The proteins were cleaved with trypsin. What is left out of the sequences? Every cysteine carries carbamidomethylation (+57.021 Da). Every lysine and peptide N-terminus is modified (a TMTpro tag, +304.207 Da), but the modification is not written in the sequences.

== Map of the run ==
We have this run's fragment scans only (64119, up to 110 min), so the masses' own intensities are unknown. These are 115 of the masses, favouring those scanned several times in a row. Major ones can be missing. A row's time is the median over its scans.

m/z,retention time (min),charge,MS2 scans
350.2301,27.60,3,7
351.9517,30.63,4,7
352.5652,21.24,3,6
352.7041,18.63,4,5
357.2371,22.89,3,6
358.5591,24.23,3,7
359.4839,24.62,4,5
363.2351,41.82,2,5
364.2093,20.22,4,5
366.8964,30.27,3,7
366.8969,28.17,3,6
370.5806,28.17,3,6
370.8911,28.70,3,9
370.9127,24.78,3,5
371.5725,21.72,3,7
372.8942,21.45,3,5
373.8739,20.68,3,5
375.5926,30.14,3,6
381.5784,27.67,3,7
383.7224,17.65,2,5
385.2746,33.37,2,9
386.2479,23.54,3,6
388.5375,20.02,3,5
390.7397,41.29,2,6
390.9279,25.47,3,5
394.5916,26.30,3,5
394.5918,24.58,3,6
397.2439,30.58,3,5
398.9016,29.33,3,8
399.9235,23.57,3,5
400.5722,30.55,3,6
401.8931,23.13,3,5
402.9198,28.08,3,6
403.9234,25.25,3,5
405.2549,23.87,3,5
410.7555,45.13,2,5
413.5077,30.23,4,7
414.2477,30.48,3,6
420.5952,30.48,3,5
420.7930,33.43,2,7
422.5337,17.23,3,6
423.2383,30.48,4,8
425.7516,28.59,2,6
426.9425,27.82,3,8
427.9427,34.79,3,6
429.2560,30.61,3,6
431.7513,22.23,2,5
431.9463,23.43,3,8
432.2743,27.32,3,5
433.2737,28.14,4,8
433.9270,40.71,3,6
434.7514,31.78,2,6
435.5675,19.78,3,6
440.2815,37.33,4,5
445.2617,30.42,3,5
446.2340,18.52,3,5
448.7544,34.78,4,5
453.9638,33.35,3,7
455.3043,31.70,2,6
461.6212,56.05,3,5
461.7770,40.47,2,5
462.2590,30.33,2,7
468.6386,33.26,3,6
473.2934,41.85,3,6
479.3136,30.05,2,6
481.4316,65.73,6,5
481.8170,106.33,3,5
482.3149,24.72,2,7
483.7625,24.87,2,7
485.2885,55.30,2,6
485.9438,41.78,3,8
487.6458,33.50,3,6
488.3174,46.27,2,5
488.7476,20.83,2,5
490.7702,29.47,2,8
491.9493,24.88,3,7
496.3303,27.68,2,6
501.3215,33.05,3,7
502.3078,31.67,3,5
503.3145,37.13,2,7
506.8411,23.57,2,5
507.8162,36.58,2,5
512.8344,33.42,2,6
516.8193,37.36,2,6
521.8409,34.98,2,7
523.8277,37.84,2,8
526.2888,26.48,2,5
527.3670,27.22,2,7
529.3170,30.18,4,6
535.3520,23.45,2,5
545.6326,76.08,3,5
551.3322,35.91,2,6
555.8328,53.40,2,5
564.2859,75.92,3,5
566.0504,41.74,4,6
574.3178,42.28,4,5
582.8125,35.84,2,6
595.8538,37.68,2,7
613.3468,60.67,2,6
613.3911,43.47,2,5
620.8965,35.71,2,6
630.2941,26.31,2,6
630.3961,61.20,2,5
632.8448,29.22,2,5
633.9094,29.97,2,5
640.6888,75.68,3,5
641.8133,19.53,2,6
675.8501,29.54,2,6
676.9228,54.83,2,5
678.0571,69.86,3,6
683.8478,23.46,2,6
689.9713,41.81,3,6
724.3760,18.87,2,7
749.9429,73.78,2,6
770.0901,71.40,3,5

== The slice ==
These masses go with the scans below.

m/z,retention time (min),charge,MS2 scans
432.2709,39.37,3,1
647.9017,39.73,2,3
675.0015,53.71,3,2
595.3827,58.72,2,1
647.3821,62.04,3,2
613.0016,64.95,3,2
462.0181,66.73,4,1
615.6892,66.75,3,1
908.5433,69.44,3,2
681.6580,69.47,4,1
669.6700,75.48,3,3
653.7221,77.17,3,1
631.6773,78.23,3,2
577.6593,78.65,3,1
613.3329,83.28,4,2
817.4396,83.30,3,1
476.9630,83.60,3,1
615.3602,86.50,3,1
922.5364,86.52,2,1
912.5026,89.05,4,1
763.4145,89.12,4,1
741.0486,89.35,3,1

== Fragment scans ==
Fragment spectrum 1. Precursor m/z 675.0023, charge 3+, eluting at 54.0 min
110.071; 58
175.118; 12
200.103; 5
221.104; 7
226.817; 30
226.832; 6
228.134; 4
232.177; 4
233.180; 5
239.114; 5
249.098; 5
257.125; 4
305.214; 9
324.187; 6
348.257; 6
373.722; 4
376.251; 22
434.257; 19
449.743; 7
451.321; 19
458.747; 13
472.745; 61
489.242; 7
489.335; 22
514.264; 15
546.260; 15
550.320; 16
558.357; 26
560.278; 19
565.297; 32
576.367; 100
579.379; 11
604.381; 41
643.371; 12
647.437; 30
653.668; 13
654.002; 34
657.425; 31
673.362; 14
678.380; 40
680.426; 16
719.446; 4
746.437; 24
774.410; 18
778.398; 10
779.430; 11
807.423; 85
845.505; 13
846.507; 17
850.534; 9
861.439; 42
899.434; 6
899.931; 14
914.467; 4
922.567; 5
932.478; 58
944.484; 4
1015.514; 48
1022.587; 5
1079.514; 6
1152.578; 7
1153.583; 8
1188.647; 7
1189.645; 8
Ions assigned: 175.118 (y1+ +R), 489.242 (y4+ +QGE), 560.278 (y5+ +A), 673.362 (y6+ +L), 774.410 (y7+ +T), 861.439 (y8+ +S), 932.478 (y9+ +A), 1079.514 (y10+ +M[+15.9949]), 434.257 (b1+ +E), 565.297 (b2+ +M), 678.380 (b3+ +L), 807.423 (b4+ +E), 944.484 (b5+ +H), 472.745 (b5++), 546.260 (b6++ +M[+15.9949]), 914.467 (y9-H2O+), 1015.514 (y10-CH4SO+), 1152.578 (y11-CH4SO+), 779.430 (a4+), 653.668 (prec-CH4SO+++), 200.103 (int AQ), 257.125 (int AQG), 110.071 (H immonium), 305.214 (cleaved tag), 1153.583 (y11-CH4SO+ isotope)
Candidate: EMLEHM[+15.9949]ASTLAQGER (prob. 0.99)
Further peaks fit a co-eluting peptide: SGTPVVQQAGLTQK, charge 3, m/z 674.73; its peaks: 451.321 (y1+), 579.379 (y2+), 680.426 (y3+), 746.437 (b5+), 845.505 (b6+), 850.534 (y5+)

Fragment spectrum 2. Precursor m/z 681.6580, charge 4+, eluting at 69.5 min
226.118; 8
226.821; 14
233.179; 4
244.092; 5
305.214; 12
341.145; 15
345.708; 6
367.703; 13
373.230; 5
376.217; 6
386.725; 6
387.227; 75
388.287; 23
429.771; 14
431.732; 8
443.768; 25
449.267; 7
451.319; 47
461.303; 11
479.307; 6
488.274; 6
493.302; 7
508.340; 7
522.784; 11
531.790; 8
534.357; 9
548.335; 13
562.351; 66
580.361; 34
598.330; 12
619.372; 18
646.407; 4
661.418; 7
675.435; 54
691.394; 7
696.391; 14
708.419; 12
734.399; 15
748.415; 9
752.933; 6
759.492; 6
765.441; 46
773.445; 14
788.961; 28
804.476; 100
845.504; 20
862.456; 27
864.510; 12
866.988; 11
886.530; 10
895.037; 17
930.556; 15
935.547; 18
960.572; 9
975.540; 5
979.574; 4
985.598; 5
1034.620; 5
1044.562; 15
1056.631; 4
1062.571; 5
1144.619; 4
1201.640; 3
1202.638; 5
Ions assigned: 451.319 (y1+ +K), 580.361 (y2+ +E), 708.419 (y3+ +Q), 765.441 (y4+ +G), 864.510 (y5+ +V), 935.547 (y6+ +A), 1034.620 (y7+ +V), 960.572 (y12++), 449.267 (b2+ +SG), 562.351 (b3+ +L), 675.435 (b4+ +I), 804.476 (b5+ +E), 1144.619 (b8+ +PQD), 788.961 (b9++ +K), 845.504 (b10++ +I), 895.037 (b11++ +V), 930.556 (b12++ +A), 691.394 (y3-NH3+), 345.708 (y3-H2O++), 748.415 (y4-NH3+), 886.530 (b11-NH3++), 534.357 (a3+), 226.118 (int PQ), 244.092 (int QD), 341.145 (int PQD), 548.335 (int DK), 661.418 (int DKI), 773.445 (int PQDK), 985.598 (int PQDKIV), 305.214 (cleaved tag)
Candidate: SGLIEPQDKIVAVGQEK (prob. 0.99)

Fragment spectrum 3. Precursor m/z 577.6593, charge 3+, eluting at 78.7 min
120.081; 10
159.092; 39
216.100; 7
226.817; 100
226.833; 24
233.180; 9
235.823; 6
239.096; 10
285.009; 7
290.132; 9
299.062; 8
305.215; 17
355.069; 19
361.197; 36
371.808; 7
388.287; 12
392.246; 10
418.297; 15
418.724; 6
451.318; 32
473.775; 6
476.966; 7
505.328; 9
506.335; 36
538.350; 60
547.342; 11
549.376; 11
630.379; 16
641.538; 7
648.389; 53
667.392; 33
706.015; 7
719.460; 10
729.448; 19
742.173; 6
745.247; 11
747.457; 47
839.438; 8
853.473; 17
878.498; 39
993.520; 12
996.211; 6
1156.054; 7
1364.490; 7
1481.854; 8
Ions assigned: 451.318 (y1+ +K), 538.350 (y2+ +S), 667.392 (y3+ +E), 853.473 (y4+ +W), 418.297 (b1+ +L), 547.342 (b2+ +E), 648.389 (b3+ +T), 747.457 (b4+ +V), 878.498 (b5+ +M), 418.724 (y4-NH3++), 630.379 (b3-H2O+), 729.448 (b4-H2O+), 719.460 (a4+), 159.092 (W immonium), 305.215 (cleaved tag)
Candidate: LETVMWESK (prob. 0.99)

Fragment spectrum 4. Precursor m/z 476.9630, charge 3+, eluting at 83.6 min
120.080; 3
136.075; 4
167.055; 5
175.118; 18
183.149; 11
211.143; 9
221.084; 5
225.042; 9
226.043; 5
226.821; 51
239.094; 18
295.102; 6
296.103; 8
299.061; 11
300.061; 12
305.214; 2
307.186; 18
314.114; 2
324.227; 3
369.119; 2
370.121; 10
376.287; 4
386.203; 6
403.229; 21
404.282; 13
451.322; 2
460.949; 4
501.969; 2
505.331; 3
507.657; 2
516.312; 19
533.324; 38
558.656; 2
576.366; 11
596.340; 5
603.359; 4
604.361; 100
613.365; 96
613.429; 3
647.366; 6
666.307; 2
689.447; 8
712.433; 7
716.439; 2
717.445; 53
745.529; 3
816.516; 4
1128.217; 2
Ions assigned: 175.118 (y1+ +R), 403.229 (y3+ +LD), 516.312 (y4+ +I), 613.365 (y5+ +P), 307.186 (y5++), 712.433 (y6+ +V), 404.282 (b1+ +V), 533.324 (b2+ +E), 604.361 (b3+ +A), 717.445 (b4+ +I), 816.516 (b5+ +V), 386.203 (y3-NH3+), 596.340 (y5-NH3+), 376.287 (a1+), 505.331 (a2+), 576.366 (a3+), 689.447 (a4+), 183.149 (int PI-CO), 211.143 (int PI), 324.227 (int PIL), 305.214 (cleaved tag)
Candidate: VEAIVPILDR (prob. 0.99)

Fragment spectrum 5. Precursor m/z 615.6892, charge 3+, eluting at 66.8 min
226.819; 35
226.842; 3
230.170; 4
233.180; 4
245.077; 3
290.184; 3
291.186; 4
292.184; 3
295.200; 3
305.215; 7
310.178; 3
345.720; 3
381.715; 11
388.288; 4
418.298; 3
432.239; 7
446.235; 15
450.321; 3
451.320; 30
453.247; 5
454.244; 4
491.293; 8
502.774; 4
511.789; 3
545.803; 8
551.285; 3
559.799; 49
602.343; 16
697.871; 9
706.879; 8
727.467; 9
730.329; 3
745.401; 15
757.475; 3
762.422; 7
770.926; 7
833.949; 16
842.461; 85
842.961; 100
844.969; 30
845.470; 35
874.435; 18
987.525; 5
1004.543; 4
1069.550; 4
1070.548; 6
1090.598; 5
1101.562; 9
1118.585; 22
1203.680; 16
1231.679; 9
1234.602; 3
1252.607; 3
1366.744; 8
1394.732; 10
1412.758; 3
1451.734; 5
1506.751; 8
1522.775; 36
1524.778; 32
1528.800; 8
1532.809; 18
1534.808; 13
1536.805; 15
Ions assigned: 451.320 (y1+ +K), 727.467 (y3+ +IY), 491.293 (b1+ +W), 762.422 (b3+ +RD), 381.715 (b3++), 446.235 (b4++ +E), 1004.543 (b5+ +I), 502.774 (b5++), 1118.585 (b6+ +N), 559.799 (b6++), 1231.679 (b7+ +I), 1394.732 (b8+ +Y), 697.871 (b8++), 745.401 (b3-NH3+), 874.435 (b4-NH3+), 987.525 (b5-NH3+), 1101.562 (b6-NH3+), 551.285 (b6-NH3++), 1090.598 (a6+), 1203.680 (a7+), 1366.744 (a8+), 305.215 (cleaved tag)
Candidate: WRDEINIYK (prob. 0.99)

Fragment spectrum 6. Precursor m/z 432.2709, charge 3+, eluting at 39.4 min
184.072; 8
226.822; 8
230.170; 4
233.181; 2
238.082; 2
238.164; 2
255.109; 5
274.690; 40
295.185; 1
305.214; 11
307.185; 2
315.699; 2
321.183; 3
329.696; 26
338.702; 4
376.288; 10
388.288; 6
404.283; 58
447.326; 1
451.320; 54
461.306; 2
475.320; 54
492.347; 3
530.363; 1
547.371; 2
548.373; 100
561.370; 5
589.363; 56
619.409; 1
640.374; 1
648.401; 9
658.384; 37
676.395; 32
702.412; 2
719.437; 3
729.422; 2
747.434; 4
Ions assigned: 451.320 (y1+ +K), 548.373 (y2+ +P), 274.690 (y2++), 619.409 (y3+ +A), 404.283 (b1+ +V), 475.320 (b2+ +A), 589.363 (b3+ +N), 676.395 (b4+ +S), 747.434 (b5+ +A), 530.363 (y2-H2O+), 658.384 (b4-H2O+), 729.422 (b5-H2O+), 376.288 (a1+), 447.326 (a2+), 561.370 (a3+), 648.401 (a4+), 719.437 (a5+), 305.214 (cleaved tag)
Candidate: VANSAPK (prob. 0.99)

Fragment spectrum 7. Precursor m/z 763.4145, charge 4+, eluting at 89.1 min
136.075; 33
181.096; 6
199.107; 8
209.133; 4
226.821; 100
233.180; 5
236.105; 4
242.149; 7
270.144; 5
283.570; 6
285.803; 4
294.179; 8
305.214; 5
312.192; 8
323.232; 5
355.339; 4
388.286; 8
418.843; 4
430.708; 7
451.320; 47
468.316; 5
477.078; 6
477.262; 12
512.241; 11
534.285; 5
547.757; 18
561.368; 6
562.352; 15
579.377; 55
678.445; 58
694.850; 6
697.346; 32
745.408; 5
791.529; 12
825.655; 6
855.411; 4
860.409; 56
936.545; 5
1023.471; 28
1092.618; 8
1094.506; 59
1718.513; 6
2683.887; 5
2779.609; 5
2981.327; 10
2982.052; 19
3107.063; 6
Ions assigned: 451.320 (y1+ +K), 579.377 (y2+ +Q), 678.445 (y3+ +V), 791.529 (y4+ +I), 1092.618 (y7+ +DDA), 477.262 (b2+ +GN[+0.9840]), 534.285 (b3+ +G), 697.346 (b4+ +Y), 860.409 (b5+ +Y), 1023.471 (b6+ +Y), 1094.506 (b7+ +A), 561.368 (y2-H2O+), 562.352 (y2-NH3+), 181.096 (int PT-H2O), 199.107 (int PT), 242.149 (int LQ), 270.144 (int APT), 294.179 (int PTL-H2O), 312.192 (int PTL), 136.075 (Y immonium), 305.214 (cleaved tag)
Candidate: GN[+0.9840]GYYYAPTLLAGALQDDAIVQK (prob. 0.98)

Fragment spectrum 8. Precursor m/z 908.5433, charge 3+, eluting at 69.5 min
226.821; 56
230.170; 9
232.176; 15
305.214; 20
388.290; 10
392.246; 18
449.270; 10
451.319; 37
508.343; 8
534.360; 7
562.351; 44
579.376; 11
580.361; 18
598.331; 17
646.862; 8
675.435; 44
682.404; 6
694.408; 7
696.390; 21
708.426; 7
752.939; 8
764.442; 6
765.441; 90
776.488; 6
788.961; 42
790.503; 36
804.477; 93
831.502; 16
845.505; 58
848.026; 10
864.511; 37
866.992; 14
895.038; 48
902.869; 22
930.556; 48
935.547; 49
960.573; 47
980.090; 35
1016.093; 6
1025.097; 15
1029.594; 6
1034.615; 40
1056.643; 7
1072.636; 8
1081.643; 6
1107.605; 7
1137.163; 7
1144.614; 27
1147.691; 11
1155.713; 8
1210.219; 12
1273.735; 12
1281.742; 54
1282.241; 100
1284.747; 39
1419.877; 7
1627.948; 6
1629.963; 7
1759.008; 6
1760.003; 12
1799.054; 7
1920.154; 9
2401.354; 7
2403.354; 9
Same neutral mass as scan 2, in a different charge state and at about the same time. Shared peaks include scan 2's y1+, y2+, y3+, y4+, y5+, y6+, y7+ and y12++.
Ions assigned: 451.319 (y1+ +K), 580.361 (y2+ +E), 708.426 (y3+ +Q), 765.441 (y4+ +G), 864.511 (y5+ +V), 935.547 (y6+ +A), 1034.615 (y7+ +V), 1147.691 (y8+ +I), 790.503 (y9++ +K), 1920.154 (y12+ +PQD), 960.573 (y12++), 1025.097 (y13++ +E), 1081.643 (y14++ +I), 392.246 (b1+ +S), 449.270 (b2+ +G), 562.351 (b3+ +L), 675.435 (b4+ +I), 804.477 (b5+ +E), 1029.594 (b7+ +PQ), 1144.614 (b8+ +D), 788.961 (b9++ +K), 845.505 (b10++ +I), 895.038 (b11++ +V), 930.556 (b12++ +A), 980.090 (b13++ +V), 1072.636 (b15++ +GQ), 1137.163 (b16++ +E), 1016.093 (y13-H2O++), 534.360 (a3+), 776.488 (a5+), 902.869 (prec-NH3+++), 305.214 (cleaved tag)
Candidate: SGLIEPQDKIVAVGQEK (prob. 0.99)

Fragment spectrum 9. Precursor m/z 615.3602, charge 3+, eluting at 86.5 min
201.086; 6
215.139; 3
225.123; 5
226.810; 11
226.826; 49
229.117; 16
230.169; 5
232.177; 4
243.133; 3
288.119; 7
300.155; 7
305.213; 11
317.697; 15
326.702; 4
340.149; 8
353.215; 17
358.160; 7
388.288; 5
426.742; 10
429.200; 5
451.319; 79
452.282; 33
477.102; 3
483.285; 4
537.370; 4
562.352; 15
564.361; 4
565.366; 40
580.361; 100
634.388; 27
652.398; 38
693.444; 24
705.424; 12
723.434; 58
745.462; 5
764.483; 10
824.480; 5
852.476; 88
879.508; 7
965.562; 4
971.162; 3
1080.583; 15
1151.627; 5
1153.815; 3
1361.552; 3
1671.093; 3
Ions assigned: 451.319 (y1+ +K), 580.361 (y2+ +E), 693.444 (y3+ +L), 764.483 (y4+ +A), 879.508 (y5+ +D), 452.282 (b1+ +F), 565.366 (b2+ +I), 652.398 (b3+ +S), 723.434 (b4+ +A), 852.476 (b5+ +E), 965.562 (b6+ +L), 1080.583 (b7+ +D), 1151.627 (b8+ +A), 562.352 (y2-H2O+), 634.388 (b3-H2O+), 705.424 (b4-H2O+), 537.370 (a2+), 824.480 (a5+), 201.086 (int AE), 215.139 (int EL-CO), 225.123 (int EL-H2O), 229.117 (int LD), 243.133 (int EL), 288.119 (int SAE), 300.155 (int LDA), 340.149 (int ELD-H2O), 358.160 (int ELD), 429.200 (int AELD), 305.213 (cleaved tag)
Candidate: FISAELDALEK (prob. 0.99)

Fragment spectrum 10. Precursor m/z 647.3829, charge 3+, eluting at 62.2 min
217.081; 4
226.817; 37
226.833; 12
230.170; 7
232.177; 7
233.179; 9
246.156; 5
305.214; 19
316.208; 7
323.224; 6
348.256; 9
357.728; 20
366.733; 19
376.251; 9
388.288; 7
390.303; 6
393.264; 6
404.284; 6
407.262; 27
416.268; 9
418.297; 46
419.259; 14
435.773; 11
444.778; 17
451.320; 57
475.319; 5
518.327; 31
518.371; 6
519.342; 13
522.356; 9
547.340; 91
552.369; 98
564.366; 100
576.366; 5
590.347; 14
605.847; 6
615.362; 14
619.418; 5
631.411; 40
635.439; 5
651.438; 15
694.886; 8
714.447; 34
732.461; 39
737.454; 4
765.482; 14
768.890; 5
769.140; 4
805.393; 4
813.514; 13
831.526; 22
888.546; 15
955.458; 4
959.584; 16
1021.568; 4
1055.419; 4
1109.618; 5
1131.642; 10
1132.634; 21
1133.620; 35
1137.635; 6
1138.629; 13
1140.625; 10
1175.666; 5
Ions assigned: 451.320 (y1+ +K), 552.369 (y2+ +T), 651.438 (y3+ +V), 765.482 (y4+ +N), 1109.618 (y8+), 419.259 (b1+ +N), 518.327 (b2+ +V), 631.411 (b3+ +L), 732.461 (b4+ +T), 831.526 (b5+ +V), 888.546 (b6+ +G), 959.584 (b7+ +A), 1175.666 (b9+ +SE), 714.447 (b4-H2O+), 813.514 (b5-H2O+), 305.214 (cleaved tag)
Candidate: NVLTVGASENVTK (prob. 0.99)

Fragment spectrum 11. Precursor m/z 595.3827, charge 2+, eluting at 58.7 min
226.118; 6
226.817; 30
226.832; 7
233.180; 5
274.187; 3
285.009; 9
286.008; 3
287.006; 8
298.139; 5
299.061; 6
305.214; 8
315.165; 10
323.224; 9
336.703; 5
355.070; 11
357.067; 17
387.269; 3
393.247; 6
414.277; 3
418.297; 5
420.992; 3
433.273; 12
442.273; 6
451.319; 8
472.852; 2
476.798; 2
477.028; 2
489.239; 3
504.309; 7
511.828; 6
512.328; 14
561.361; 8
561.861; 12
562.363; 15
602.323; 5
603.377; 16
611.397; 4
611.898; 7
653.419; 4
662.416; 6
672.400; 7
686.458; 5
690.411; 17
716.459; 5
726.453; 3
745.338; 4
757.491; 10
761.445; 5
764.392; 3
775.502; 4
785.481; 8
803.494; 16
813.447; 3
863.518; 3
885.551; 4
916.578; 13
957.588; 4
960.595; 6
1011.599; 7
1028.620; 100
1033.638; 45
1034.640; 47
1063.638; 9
Ions assigned: 274.187 (y2+ +VR), 387.269 (y3+ +I), 686.458 (y6+ +VSI), 757.491 (y7+ +A), 433.273 (b1+ +Q), 504.309 (b2+ +A), 603.377 (b3+ +V), 690.411 (b4+ +S), 803.494 (b5+ +I), 916.578 (b6+ +I), 672.400 (b4-H2O+), 785.481 (b5-H2O+), 662.416 (a4+), 775.502 (a5+), 305.214 (cleaved tag)
Candidate: QAVSIIVR (prob. 0.99)

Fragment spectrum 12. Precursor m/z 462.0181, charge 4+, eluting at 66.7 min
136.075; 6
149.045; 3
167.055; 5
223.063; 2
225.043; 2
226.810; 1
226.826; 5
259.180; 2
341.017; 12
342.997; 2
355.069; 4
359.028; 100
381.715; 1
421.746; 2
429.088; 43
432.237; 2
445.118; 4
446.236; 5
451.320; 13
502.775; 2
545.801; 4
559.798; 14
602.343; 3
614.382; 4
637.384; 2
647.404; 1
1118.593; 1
Same neutral mass as scan 5, at another charge and at about the same time. The peaks in common include that scan's b3++, b4++, b5++, b6+, b6++ and y1+.
Ions assigned: 451.320 (y1+ +K), 614.382 (y2+ +Y), 381.715 (b3++ +WRD), 446.236 (b4++ +E), 502.775 (b5++ +I), 1118.593 (b6+ +N), 559.798 (b6++), 136.075 (Y immonium)
Candidate: WRDEINIYK (prob. 0.99)

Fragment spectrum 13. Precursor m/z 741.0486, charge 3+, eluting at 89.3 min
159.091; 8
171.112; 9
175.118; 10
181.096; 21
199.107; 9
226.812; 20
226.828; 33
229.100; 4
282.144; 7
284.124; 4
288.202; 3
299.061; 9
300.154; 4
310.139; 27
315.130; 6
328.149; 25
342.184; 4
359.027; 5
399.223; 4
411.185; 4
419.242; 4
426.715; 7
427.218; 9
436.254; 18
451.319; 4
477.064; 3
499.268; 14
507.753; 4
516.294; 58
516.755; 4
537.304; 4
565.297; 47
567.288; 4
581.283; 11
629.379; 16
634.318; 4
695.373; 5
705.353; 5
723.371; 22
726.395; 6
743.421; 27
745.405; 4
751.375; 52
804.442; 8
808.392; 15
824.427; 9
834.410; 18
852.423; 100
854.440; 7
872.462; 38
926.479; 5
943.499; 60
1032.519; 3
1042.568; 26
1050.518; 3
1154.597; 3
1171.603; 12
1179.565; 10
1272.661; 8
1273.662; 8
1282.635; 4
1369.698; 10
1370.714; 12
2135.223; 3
Ions assigned: 175.118 (y1+ +R), 288.202 (y2+ +L), 419.242 (y3+ +M), 516.294 (y4+ +P), 629.379 (y5+ +L), 743.421 (y6+ +N), 872.462 (y7+ +E), 943.499 (y8+ +A), 1042.568 (y9+ +V), 1171.603 (y10+ +E), 1272.661 (y11+ +T), 1369.698 (y12+ +P), 436.254 (b1+ +M), 565.297 (b2+ +E), 751.375 (b3+ +W), 852.423 (b4+ +T), 1050.518 (b6+ +PT), 1179.565 (b7+ +E), 499.268 (y4-NH3+), 726.395 (y6-NH3+), 926.479 (y8-NH3+), 834.410 (b4-H2O+), 1032.519 (b6-H2O+), 537.304 (a2+), 824.427 (a4+), 171.112 (int VA), 181.096 (int TP-H2O), 199.107 (int TP), 229.100 (int PM), 282.144 (int TPT-H2O), 300.154 (int TPT), 310.139 (int PTE-H2O), 315.130 (int AEN), 328.149 (int PTE), 342.184 (int LPM), 427.218 (int PTEV), 159.091 (W immonium), 1273.662 (y11+ isotope), 1370.714 (y12+ isotope)
Candidate: MEWTPTEVAENLPMLR (prob. 0.99)

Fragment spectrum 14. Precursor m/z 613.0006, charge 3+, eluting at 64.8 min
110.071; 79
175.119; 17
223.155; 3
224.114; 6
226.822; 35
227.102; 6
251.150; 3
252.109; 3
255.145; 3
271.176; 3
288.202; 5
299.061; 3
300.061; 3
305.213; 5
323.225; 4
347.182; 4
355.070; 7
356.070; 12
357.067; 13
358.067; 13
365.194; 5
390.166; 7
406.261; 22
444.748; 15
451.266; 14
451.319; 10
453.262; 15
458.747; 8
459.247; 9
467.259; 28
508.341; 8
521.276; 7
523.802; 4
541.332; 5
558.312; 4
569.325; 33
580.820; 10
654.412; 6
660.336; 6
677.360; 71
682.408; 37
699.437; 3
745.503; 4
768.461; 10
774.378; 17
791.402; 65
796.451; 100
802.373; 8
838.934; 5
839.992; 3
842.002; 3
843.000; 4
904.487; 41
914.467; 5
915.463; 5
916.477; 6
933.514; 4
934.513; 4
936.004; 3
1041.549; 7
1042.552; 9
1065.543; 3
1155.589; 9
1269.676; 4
Ions assigned: 175.119 (y1+ +R), 288.202 (y2+ +L), 451.266 (y3+ +Y), 677.360 (y5+ +PE), 791.402 (y6+ +N), 904.487 (y7+ +L), 1041.549 (y8+ +H), 521.276 (y8++), 1155.589 (y9+ +N), 406.261 (b1+ +T), 569.325 (b2+ +Y), 682.408 (b3+ +L), 796.451 (b4+ +N), 933.514 (b5+ +H), 467.259 (b5++), 523.802 (b6++ +L), 580.820 (b7++ +N), 271.176 (y2-NH3+), 660.336 (y5-NH3+), 774.378 (y6-NH3+), 916.477 (b5-NH3+), 458.747 (b5-NH3++), 541.332 (a2+), 654.412 (a3+), 768.461 (a4+), 223.155 (int HL-CO), 224.114 (int NH-CO), 227.102 (int PE), 251.150 (int HL), 252.109 (int NH), 365.194 (int LNH), 390.166 (int PEY), 110.071 (H immonium), 305.213 (cleaved tag), 459.247 (b5-NH3++ isotope), 934.513 (b5+ isotope), 1042.552 (y8+ isotope)
Candidate: TYLNHLNPEYLR (prob. 0.99)

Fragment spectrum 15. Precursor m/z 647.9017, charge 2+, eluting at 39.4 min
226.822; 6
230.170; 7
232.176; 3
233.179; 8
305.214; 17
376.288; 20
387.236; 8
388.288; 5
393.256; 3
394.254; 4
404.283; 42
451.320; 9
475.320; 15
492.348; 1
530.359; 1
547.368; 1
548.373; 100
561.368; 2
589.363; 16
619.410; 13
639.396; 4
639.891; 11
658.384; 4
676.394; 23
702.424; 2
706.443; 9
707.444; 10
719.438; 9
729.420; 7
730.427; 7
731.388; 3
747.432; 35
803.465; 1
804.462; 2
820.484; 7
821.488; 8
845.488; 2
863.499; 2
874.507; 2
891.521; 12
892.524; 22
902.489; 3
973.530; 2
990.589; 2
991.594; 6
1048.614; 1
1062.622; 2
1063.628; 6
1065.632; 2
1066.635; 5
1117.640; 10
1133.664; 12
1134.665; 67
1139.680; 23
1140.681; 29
Same neutral mass as scan 6, in a different charge state and at about the same time. The peaks in common include that scan's b1+, b2+, b3+, b4+, b5+, y1+, y2+ and y3+.
Ions assigned: 451.320 (y1+ +K), 548.373 (y2+ +P), 619.410 (y3+ +A), 706.443 (y4+ +S), 820.484 (y5+ +N), 891.521 (y6+ +A), 404.283 (b1+ +V), 475.320 (b2+ +A), 589.363 (b3+ +N), 676.394 (b4+ +S), 747.432 (b5+ +A), 530.359 (y2-H2O+), 803.465 (y5-NH3+), 658.384 (b4-H2O+), 729.420 (b5-H2O+), 376.288 (a1+), 561.368 (a3+), 719.438 (a5+), 305.214 (cleaved tag)
Candidate: VANSAPK (prob. 0.99)

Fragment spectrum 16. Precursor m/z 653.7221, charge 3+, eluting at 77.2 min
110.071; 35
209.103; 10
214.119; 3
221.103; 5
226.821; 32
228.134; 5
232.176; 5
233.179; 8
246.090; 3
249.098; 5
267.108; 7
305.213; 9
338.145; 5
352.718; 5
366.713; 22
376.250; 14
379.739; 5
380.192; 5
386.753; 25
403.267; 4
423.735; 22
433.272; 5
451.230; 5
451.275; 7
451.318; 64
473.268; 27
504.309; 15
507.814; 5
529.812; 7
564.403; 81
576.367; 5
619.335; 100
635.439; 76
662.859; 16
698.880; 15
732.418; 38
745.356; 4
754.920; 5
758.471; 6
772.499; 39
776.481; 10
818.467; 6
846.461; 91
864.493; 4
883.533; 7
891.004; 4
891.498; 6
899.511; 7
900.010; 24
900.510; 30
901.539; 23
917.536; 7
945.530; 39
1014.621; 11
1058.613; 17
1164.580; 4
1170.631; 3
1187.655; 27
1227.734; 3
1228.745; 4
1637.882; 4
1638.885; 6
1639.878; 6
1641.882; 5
Ions assigned: 451.318 (y1+ +K), 564.403 (y2+ +L), 635.439 (y3+ +A), 772.499 (y4+ +H), 386.753 (y4++), 901.539 (y5+ +E), 451.275 (y5++), 1014.621 (y6+ +L), 507.814 (y6++), 1227.734 (y8+ +NV), 376.250 (b1+ +A), 433.272 (b2+ +G), 504.309 (b3+ +A), 619.335 (b4+ +D), 732.418 (b5+ +I), 846.461 (b6+ +N), 945.530 (b7+ +V), 1058.613 (b8+ +L), 1187.655 (b9+ +E), 662.859 (b10++ +H), 754.920 (b12++ +AL), 883.533 (y5-H2O+), 1170.631 (b9-NH3+), 818.467 (a6+), 917.536 (a7+), 209.103 (int HA), 214.119 (int NV), 228.134 (int IN), 249.098 (int EH-H2O), 267.108 (int EH), 338.145 (int EHA), 380.192 (int LEH), 451.230 (int LEHA), 110.071 (H immonium), 305.213 (cleaved tag), 1228.745 (y8+ isotope)
Candidate: AGADINVLEHALK (prob. 0.99)

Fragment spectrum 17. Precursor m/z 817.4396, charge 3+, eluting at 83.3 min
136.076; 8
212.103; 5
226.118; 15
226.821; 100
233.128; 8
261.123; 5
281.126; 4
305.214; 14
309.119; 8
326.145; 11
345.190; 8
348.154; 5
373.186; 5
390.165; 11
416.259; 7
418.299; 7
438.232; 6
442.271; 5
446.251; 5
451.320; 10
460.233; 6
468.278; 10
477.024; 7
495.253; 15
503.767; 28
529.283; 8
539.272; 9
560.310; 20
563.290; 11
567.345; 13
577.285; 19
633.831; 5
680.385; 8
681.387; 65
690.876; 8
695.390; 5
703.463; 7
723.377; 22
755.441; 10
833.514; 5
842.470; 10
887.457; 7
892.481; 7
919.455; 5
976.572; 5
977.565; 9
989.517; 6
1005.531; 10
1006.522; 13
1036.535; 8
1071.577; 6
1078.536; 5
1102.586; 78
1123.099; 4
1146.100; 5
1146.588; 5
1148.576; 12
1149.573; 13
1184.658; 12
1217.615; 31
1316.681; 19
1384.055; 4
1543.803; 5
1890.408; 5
Ions assigned: 887.457 (y8+), 1071.577 (y10+ +AI), 1184.658 (y11+ +L), 442.271 (b1+ +H), 919.455 (b5+), 460.233 (b5++), 577.285 (b7++ +PH), 633.831 (b8++ +I), 305.214 (cleaved tag)
Candidate: HSFNEPHILAIAQAIAEER (prob. 0.90)

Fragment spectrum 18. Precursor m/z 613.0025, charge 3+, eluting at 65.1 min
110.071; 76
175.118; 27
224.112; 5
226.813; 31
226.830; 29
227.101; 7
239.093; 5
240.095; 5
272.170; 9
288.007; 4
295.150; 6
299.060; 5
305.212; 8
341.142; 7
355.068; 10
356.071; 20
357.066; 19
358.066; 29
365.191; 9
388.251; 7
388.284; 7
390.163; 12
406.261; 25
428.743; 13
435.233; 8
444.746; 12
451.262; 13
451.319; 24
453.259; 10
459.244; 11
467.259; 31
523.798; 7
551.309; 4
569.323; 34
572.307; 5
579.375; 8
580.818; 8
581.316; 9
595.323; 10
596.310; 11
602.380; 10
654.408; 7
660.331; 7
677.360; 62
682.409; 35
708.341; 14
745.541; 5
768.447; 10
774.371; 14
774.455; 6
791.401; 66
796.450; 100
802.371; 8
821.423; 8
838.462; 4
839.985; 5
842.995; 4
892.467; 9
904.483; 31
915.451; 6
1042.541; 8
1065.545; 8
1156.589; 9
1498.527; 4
The same precursor as scan 14 and at about the same time. Shared peaks include scan 14's b5++, b6++, b7++, y1+, y3+, y5+, y6+ and y7+.
Ions assigned: 175.118 (y1+ +R), 451.262 (y3+ +YL), 677.360 (y5+ +PE), 791.401 (y6+ +N), 904.483 (y7+ +L), 406.261 (b1+ +T), 569.323 (b2+ +Y), 682.409 (b3+ +L), 796.450 (b4+ +N), 467.259 (b5++ +H), 523.798 (b6++ +L), 580.818 (b7++ +N), 660.331 (y5-NH3+), 774.371 (y6-NH3+), 551.309 (b2-H2O+), 572.307 (b7-NH3++), 654.408 (a3+), 227.101 (int PE), 341.142 (int NPE), 365.191 (int LNH), 390.163 (int PEY), 110.071 (H immonium), 305.212 (cleaved tag), 581.316 (b7++ isotope)
Candidate: TYLNHLNPEYLR (prob. 0.99)

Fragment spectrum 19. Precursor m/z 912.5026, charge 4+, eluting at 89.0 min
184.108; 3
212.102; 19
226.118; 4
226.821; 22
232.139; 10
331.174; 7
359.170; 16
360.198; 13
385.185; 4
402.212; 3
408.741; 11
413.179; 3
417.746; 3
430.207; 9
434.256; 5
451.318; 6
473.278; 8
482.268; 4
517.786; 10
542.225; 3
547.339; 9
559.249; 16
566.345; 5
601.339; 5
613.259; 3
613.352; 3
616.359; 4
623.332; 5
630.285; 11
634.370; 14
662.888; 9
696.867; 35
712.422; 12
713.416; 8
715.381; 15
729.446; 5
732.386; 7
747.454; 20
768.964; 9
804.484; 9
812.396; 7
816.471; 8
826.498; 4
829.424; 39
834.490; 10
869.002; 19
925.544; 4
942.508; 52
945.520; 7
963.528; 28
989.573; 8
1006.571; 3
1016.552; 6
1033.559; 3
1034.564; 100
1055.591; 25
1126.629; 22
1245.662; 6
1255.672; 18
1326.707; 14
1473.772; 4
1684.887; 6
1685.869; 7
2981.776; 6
Ions assigned: 451.318 (y1+ +K), 566.345 (y2+ +D), 713.416 (y3+ +F), 826.498 (y4+ +L), 1326.707 (y22++), 613.352 (b6++), 662.888 (b7++ +V), 712.422 (b8++ +V), 768.964 (b9++ +I), 804.484 (b10++ +A), 869.002 (b11++ +E), 925.544 (b12++ +I), 989.573 (b13++ +Q)
Candidate: SKGNTEVVIAEIQPGAMVGEMALFDK (prob. 0.90)

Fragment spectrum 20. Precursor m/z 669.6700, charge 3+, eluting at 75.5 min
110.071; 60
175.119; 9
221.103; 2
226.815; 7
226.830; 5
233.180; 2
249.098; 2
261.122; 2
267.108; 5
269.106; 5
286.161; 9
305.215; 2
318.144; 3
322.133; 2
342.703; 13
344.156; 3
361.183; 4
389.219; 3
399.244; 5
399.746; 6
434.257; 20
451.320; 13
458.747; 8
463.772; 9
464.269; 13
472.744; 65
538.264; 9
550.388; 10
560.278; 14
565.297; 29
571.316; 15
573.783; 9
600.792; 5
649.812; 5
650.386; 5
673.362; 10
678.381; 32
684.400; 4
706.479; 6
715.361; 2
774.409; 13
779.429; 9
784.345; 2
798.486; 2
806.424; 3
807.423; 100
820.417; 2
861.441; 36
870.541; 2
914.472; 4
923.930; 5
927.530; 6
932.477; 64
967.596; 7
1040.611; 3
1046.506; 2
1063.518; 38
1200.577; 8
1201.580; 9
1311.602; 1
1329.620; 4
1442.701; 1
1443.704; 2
Against scan 1, this peptide measures about 16.00 Da lighter. Shared peaks include scan 1's b4+, b5++, y1+, y5+, y6+, y7+, y8+ and y9+. Shifted by that mass, divided by the ion's charge: that scan's b6++ to 538.264, y10+ to 1063.518.
Ions assigned: 175.119 (y1+ +R), 361.183 (y3+ +GE), 560.278 (y5+ +AQ), 673.362 (y6+ +L), 774.409 (y7+ +T), 861.441 (y8+ +S), 932.477 (y9+ +A), 1063.518 (y10+ +M), 1200.577 (y11+ +H), 600.792 (y11++), 1329.620 (y12+ +E), 1442.701 (y13+ +L), 434.257 (b1+ +E), 565.297 (b2+ +M), 678.381 (b3+ +L), 807.423 (b4+ +E), 472.744 (b5++ +H), 538.264 (b6++ +M), 573.783 (b7++ +A), 344.156 (y3-NH3+), 914.472 (y9-H2O+), 1311.602 (y12-H2O+), 715.361 (b10-H2O++), 650.386 (a3+), 779.429 (a4+), 249.098 (int EH-H2O), 267.108 (int EH), 269.106 (int HM), 110.071 (H immonium), 305.215 (cleaved tag), 1201.580 (y11+ isotope), 1443.704 (y13+ isotope)
Candidate: EMLEHMASTLAQGER (prob. 0.99)

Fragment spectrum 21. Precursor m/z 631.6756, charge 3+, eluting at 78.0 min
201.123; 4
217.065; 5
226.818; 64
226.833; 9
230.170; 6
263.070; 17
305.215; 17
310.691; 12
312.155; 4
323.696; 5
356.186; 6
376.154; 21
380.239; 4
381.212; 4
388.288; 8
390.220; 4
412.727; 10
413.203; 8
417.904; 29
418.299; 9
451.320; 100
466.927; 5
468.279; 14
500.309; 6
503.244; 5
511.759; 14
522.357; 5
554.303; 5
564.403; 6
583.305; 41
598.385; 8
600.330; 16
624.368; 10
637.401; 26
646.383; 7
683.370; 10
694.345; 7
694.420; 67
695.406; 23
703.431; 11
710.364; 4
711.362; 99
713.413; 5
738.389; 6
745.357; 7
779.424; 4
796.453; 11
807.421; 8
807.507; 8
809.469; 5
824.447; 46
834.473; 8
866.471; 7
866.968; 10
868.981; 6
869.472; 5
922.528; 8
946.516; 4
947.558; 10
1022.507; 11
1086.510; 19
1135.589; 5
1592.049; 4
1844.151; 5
Ions assigned: 451.320 (y1+ +K), 637.401 (y2+ +W), 694.420 (y3+ +G), 807.507 (y4+ +L), 922.528 (y5+ +D), 468.279 (b1+ +Y), 583.305 (b2+ +D), 711.362 (b3+ +Q), 824.447 (b4+ +L), 1086.510 (b6+ +M[+15.9949]D), 310.691 (y2-NH3++), 807.421 (b4-NH3+), 1022.507 (b6-CH4SO+), 1135.589 (b7-CH4SO+), 683.370 (a3+), 796.453 (a4+), 263.070 (int M[+15.9949]D), 376.154 (int LM[+15.9949]D), 305.215 (cleaved tag)
Candidate: YDQLM[+15.9949]DLGWK (prob. 0.99)

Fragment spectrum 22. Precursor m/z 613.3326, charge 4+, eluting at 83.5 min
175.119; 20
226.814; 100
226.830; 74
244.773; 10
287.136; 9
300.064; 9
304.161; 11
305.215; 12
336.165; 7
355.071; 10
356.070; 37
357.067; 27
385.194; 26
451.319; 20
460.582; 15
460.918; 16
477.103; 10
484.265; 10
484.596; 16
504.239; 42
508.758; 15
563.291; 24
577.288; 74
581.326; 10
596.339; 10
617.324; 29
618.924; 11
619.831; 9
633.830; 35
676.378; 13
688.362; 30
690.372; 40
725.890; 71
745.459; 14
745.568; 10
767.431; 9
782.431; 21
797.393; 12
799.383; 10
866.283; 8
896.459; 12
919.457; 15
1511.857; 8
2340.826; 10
The same neutral mass as scan 17, in a different charge state and at about the same time. Shared peaks include that scan's b5+, b7++ and b8++.
Ions assigned: 175.119 (y1+ +R), 304.161 (y2+ +E), 504.239 (y4+ +AE), 617.324 (y5+ +I), 688.362 (y6+ +A), 676.378 (b3+ +HSF), 919.457 (b5+ +NE), 508.758 (b6++ +P), 577.288 (b7++ +H), 385.194 (b7+++), 633.830 (b8++ +I), 690.372 (b9++ +L), 460.582 (b9+++), 725.890 (b10++ +A), 484.265 (b10+++), 782.431 (b11++ +I), 287.136 (y2-NH3+), 305.215 (cleaved tag), 460.918 (b9+++ isotope), 484.596 (b10+++ isotope)
Candidate: HSFNEPHILAIAQAIAEER (prob. 0.99)

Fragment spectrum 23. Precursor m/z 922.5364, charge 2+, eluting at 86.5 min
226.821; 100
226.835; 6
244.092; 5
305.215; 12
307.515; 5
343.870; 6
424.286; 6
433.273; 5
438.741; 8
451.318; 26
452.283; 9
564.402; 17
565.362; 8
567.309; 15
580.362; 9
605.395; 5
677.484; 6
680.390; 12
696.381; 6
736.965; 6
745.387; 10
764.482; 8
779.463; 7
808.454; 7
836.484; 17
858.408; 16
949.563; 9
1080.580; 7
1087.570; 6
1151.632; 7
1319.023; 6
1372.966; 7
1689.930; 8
The same neutral mass as scan 9, at another charge and at about the same time. The peaks in common include that scan's b1+, b2+, b7+, b8+, y1+, y2+ and y4+.
Ions assigned: 451.318 (y1+ +K), 580.362 (y2+ +E), 764.482 (y4+ +AL), 452.283 (b1+ +F), 565.362 (b2+ +I), 1080.580 (b7+), 1151.632 (b8+ +A), 424.286 (a1+), 305.215 (cleaved tag)
Candidate: FISAELDALEK (prob. 0.99)

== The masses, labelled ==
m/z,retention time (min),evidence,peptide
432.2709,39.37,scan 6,VANSAPK
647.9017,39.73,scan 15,VANSAPK
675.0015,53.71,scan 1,EMLEHM[+15.9949]ASTLAQGER
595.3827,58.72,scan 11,QAVSIIVR
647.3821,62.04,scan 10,NVLTVGASENVTK
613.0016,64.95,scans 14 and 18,TYLNHLNPEYLR
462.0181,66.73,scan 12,WRDEINIYK
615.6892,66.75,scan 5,WRDEINIYK
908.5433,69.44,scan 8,SGLIEPQDKIVAVGQEK
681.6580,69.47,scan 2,SGLIEPQDKIVAVGQEK
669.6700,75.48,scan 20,EMLEHMASTLAQGER
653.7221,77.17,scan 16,AGADINVLEHALK
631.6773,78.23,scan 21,YDQLM[+15.9949]DLGWK
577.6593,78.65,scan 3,LETVMWESK
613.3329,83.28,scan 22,HSFNEPHILAIAQAIAEER
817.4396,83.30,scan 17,HSFNEPHILAIAQAIAEER
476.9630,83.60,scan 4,VEAIVPILDR
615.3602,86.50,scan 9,FISAELDALEK
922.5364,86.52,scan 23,FISAELDALEK
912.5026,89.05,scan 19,SKGNTEVVIAEIQPGAMVGEMALFDK
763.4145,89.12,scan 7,GN[+0.9840]GYYYAPTLLAGALQDDAIVQK
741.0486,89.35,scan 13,MEWTPTEVAENLPMLR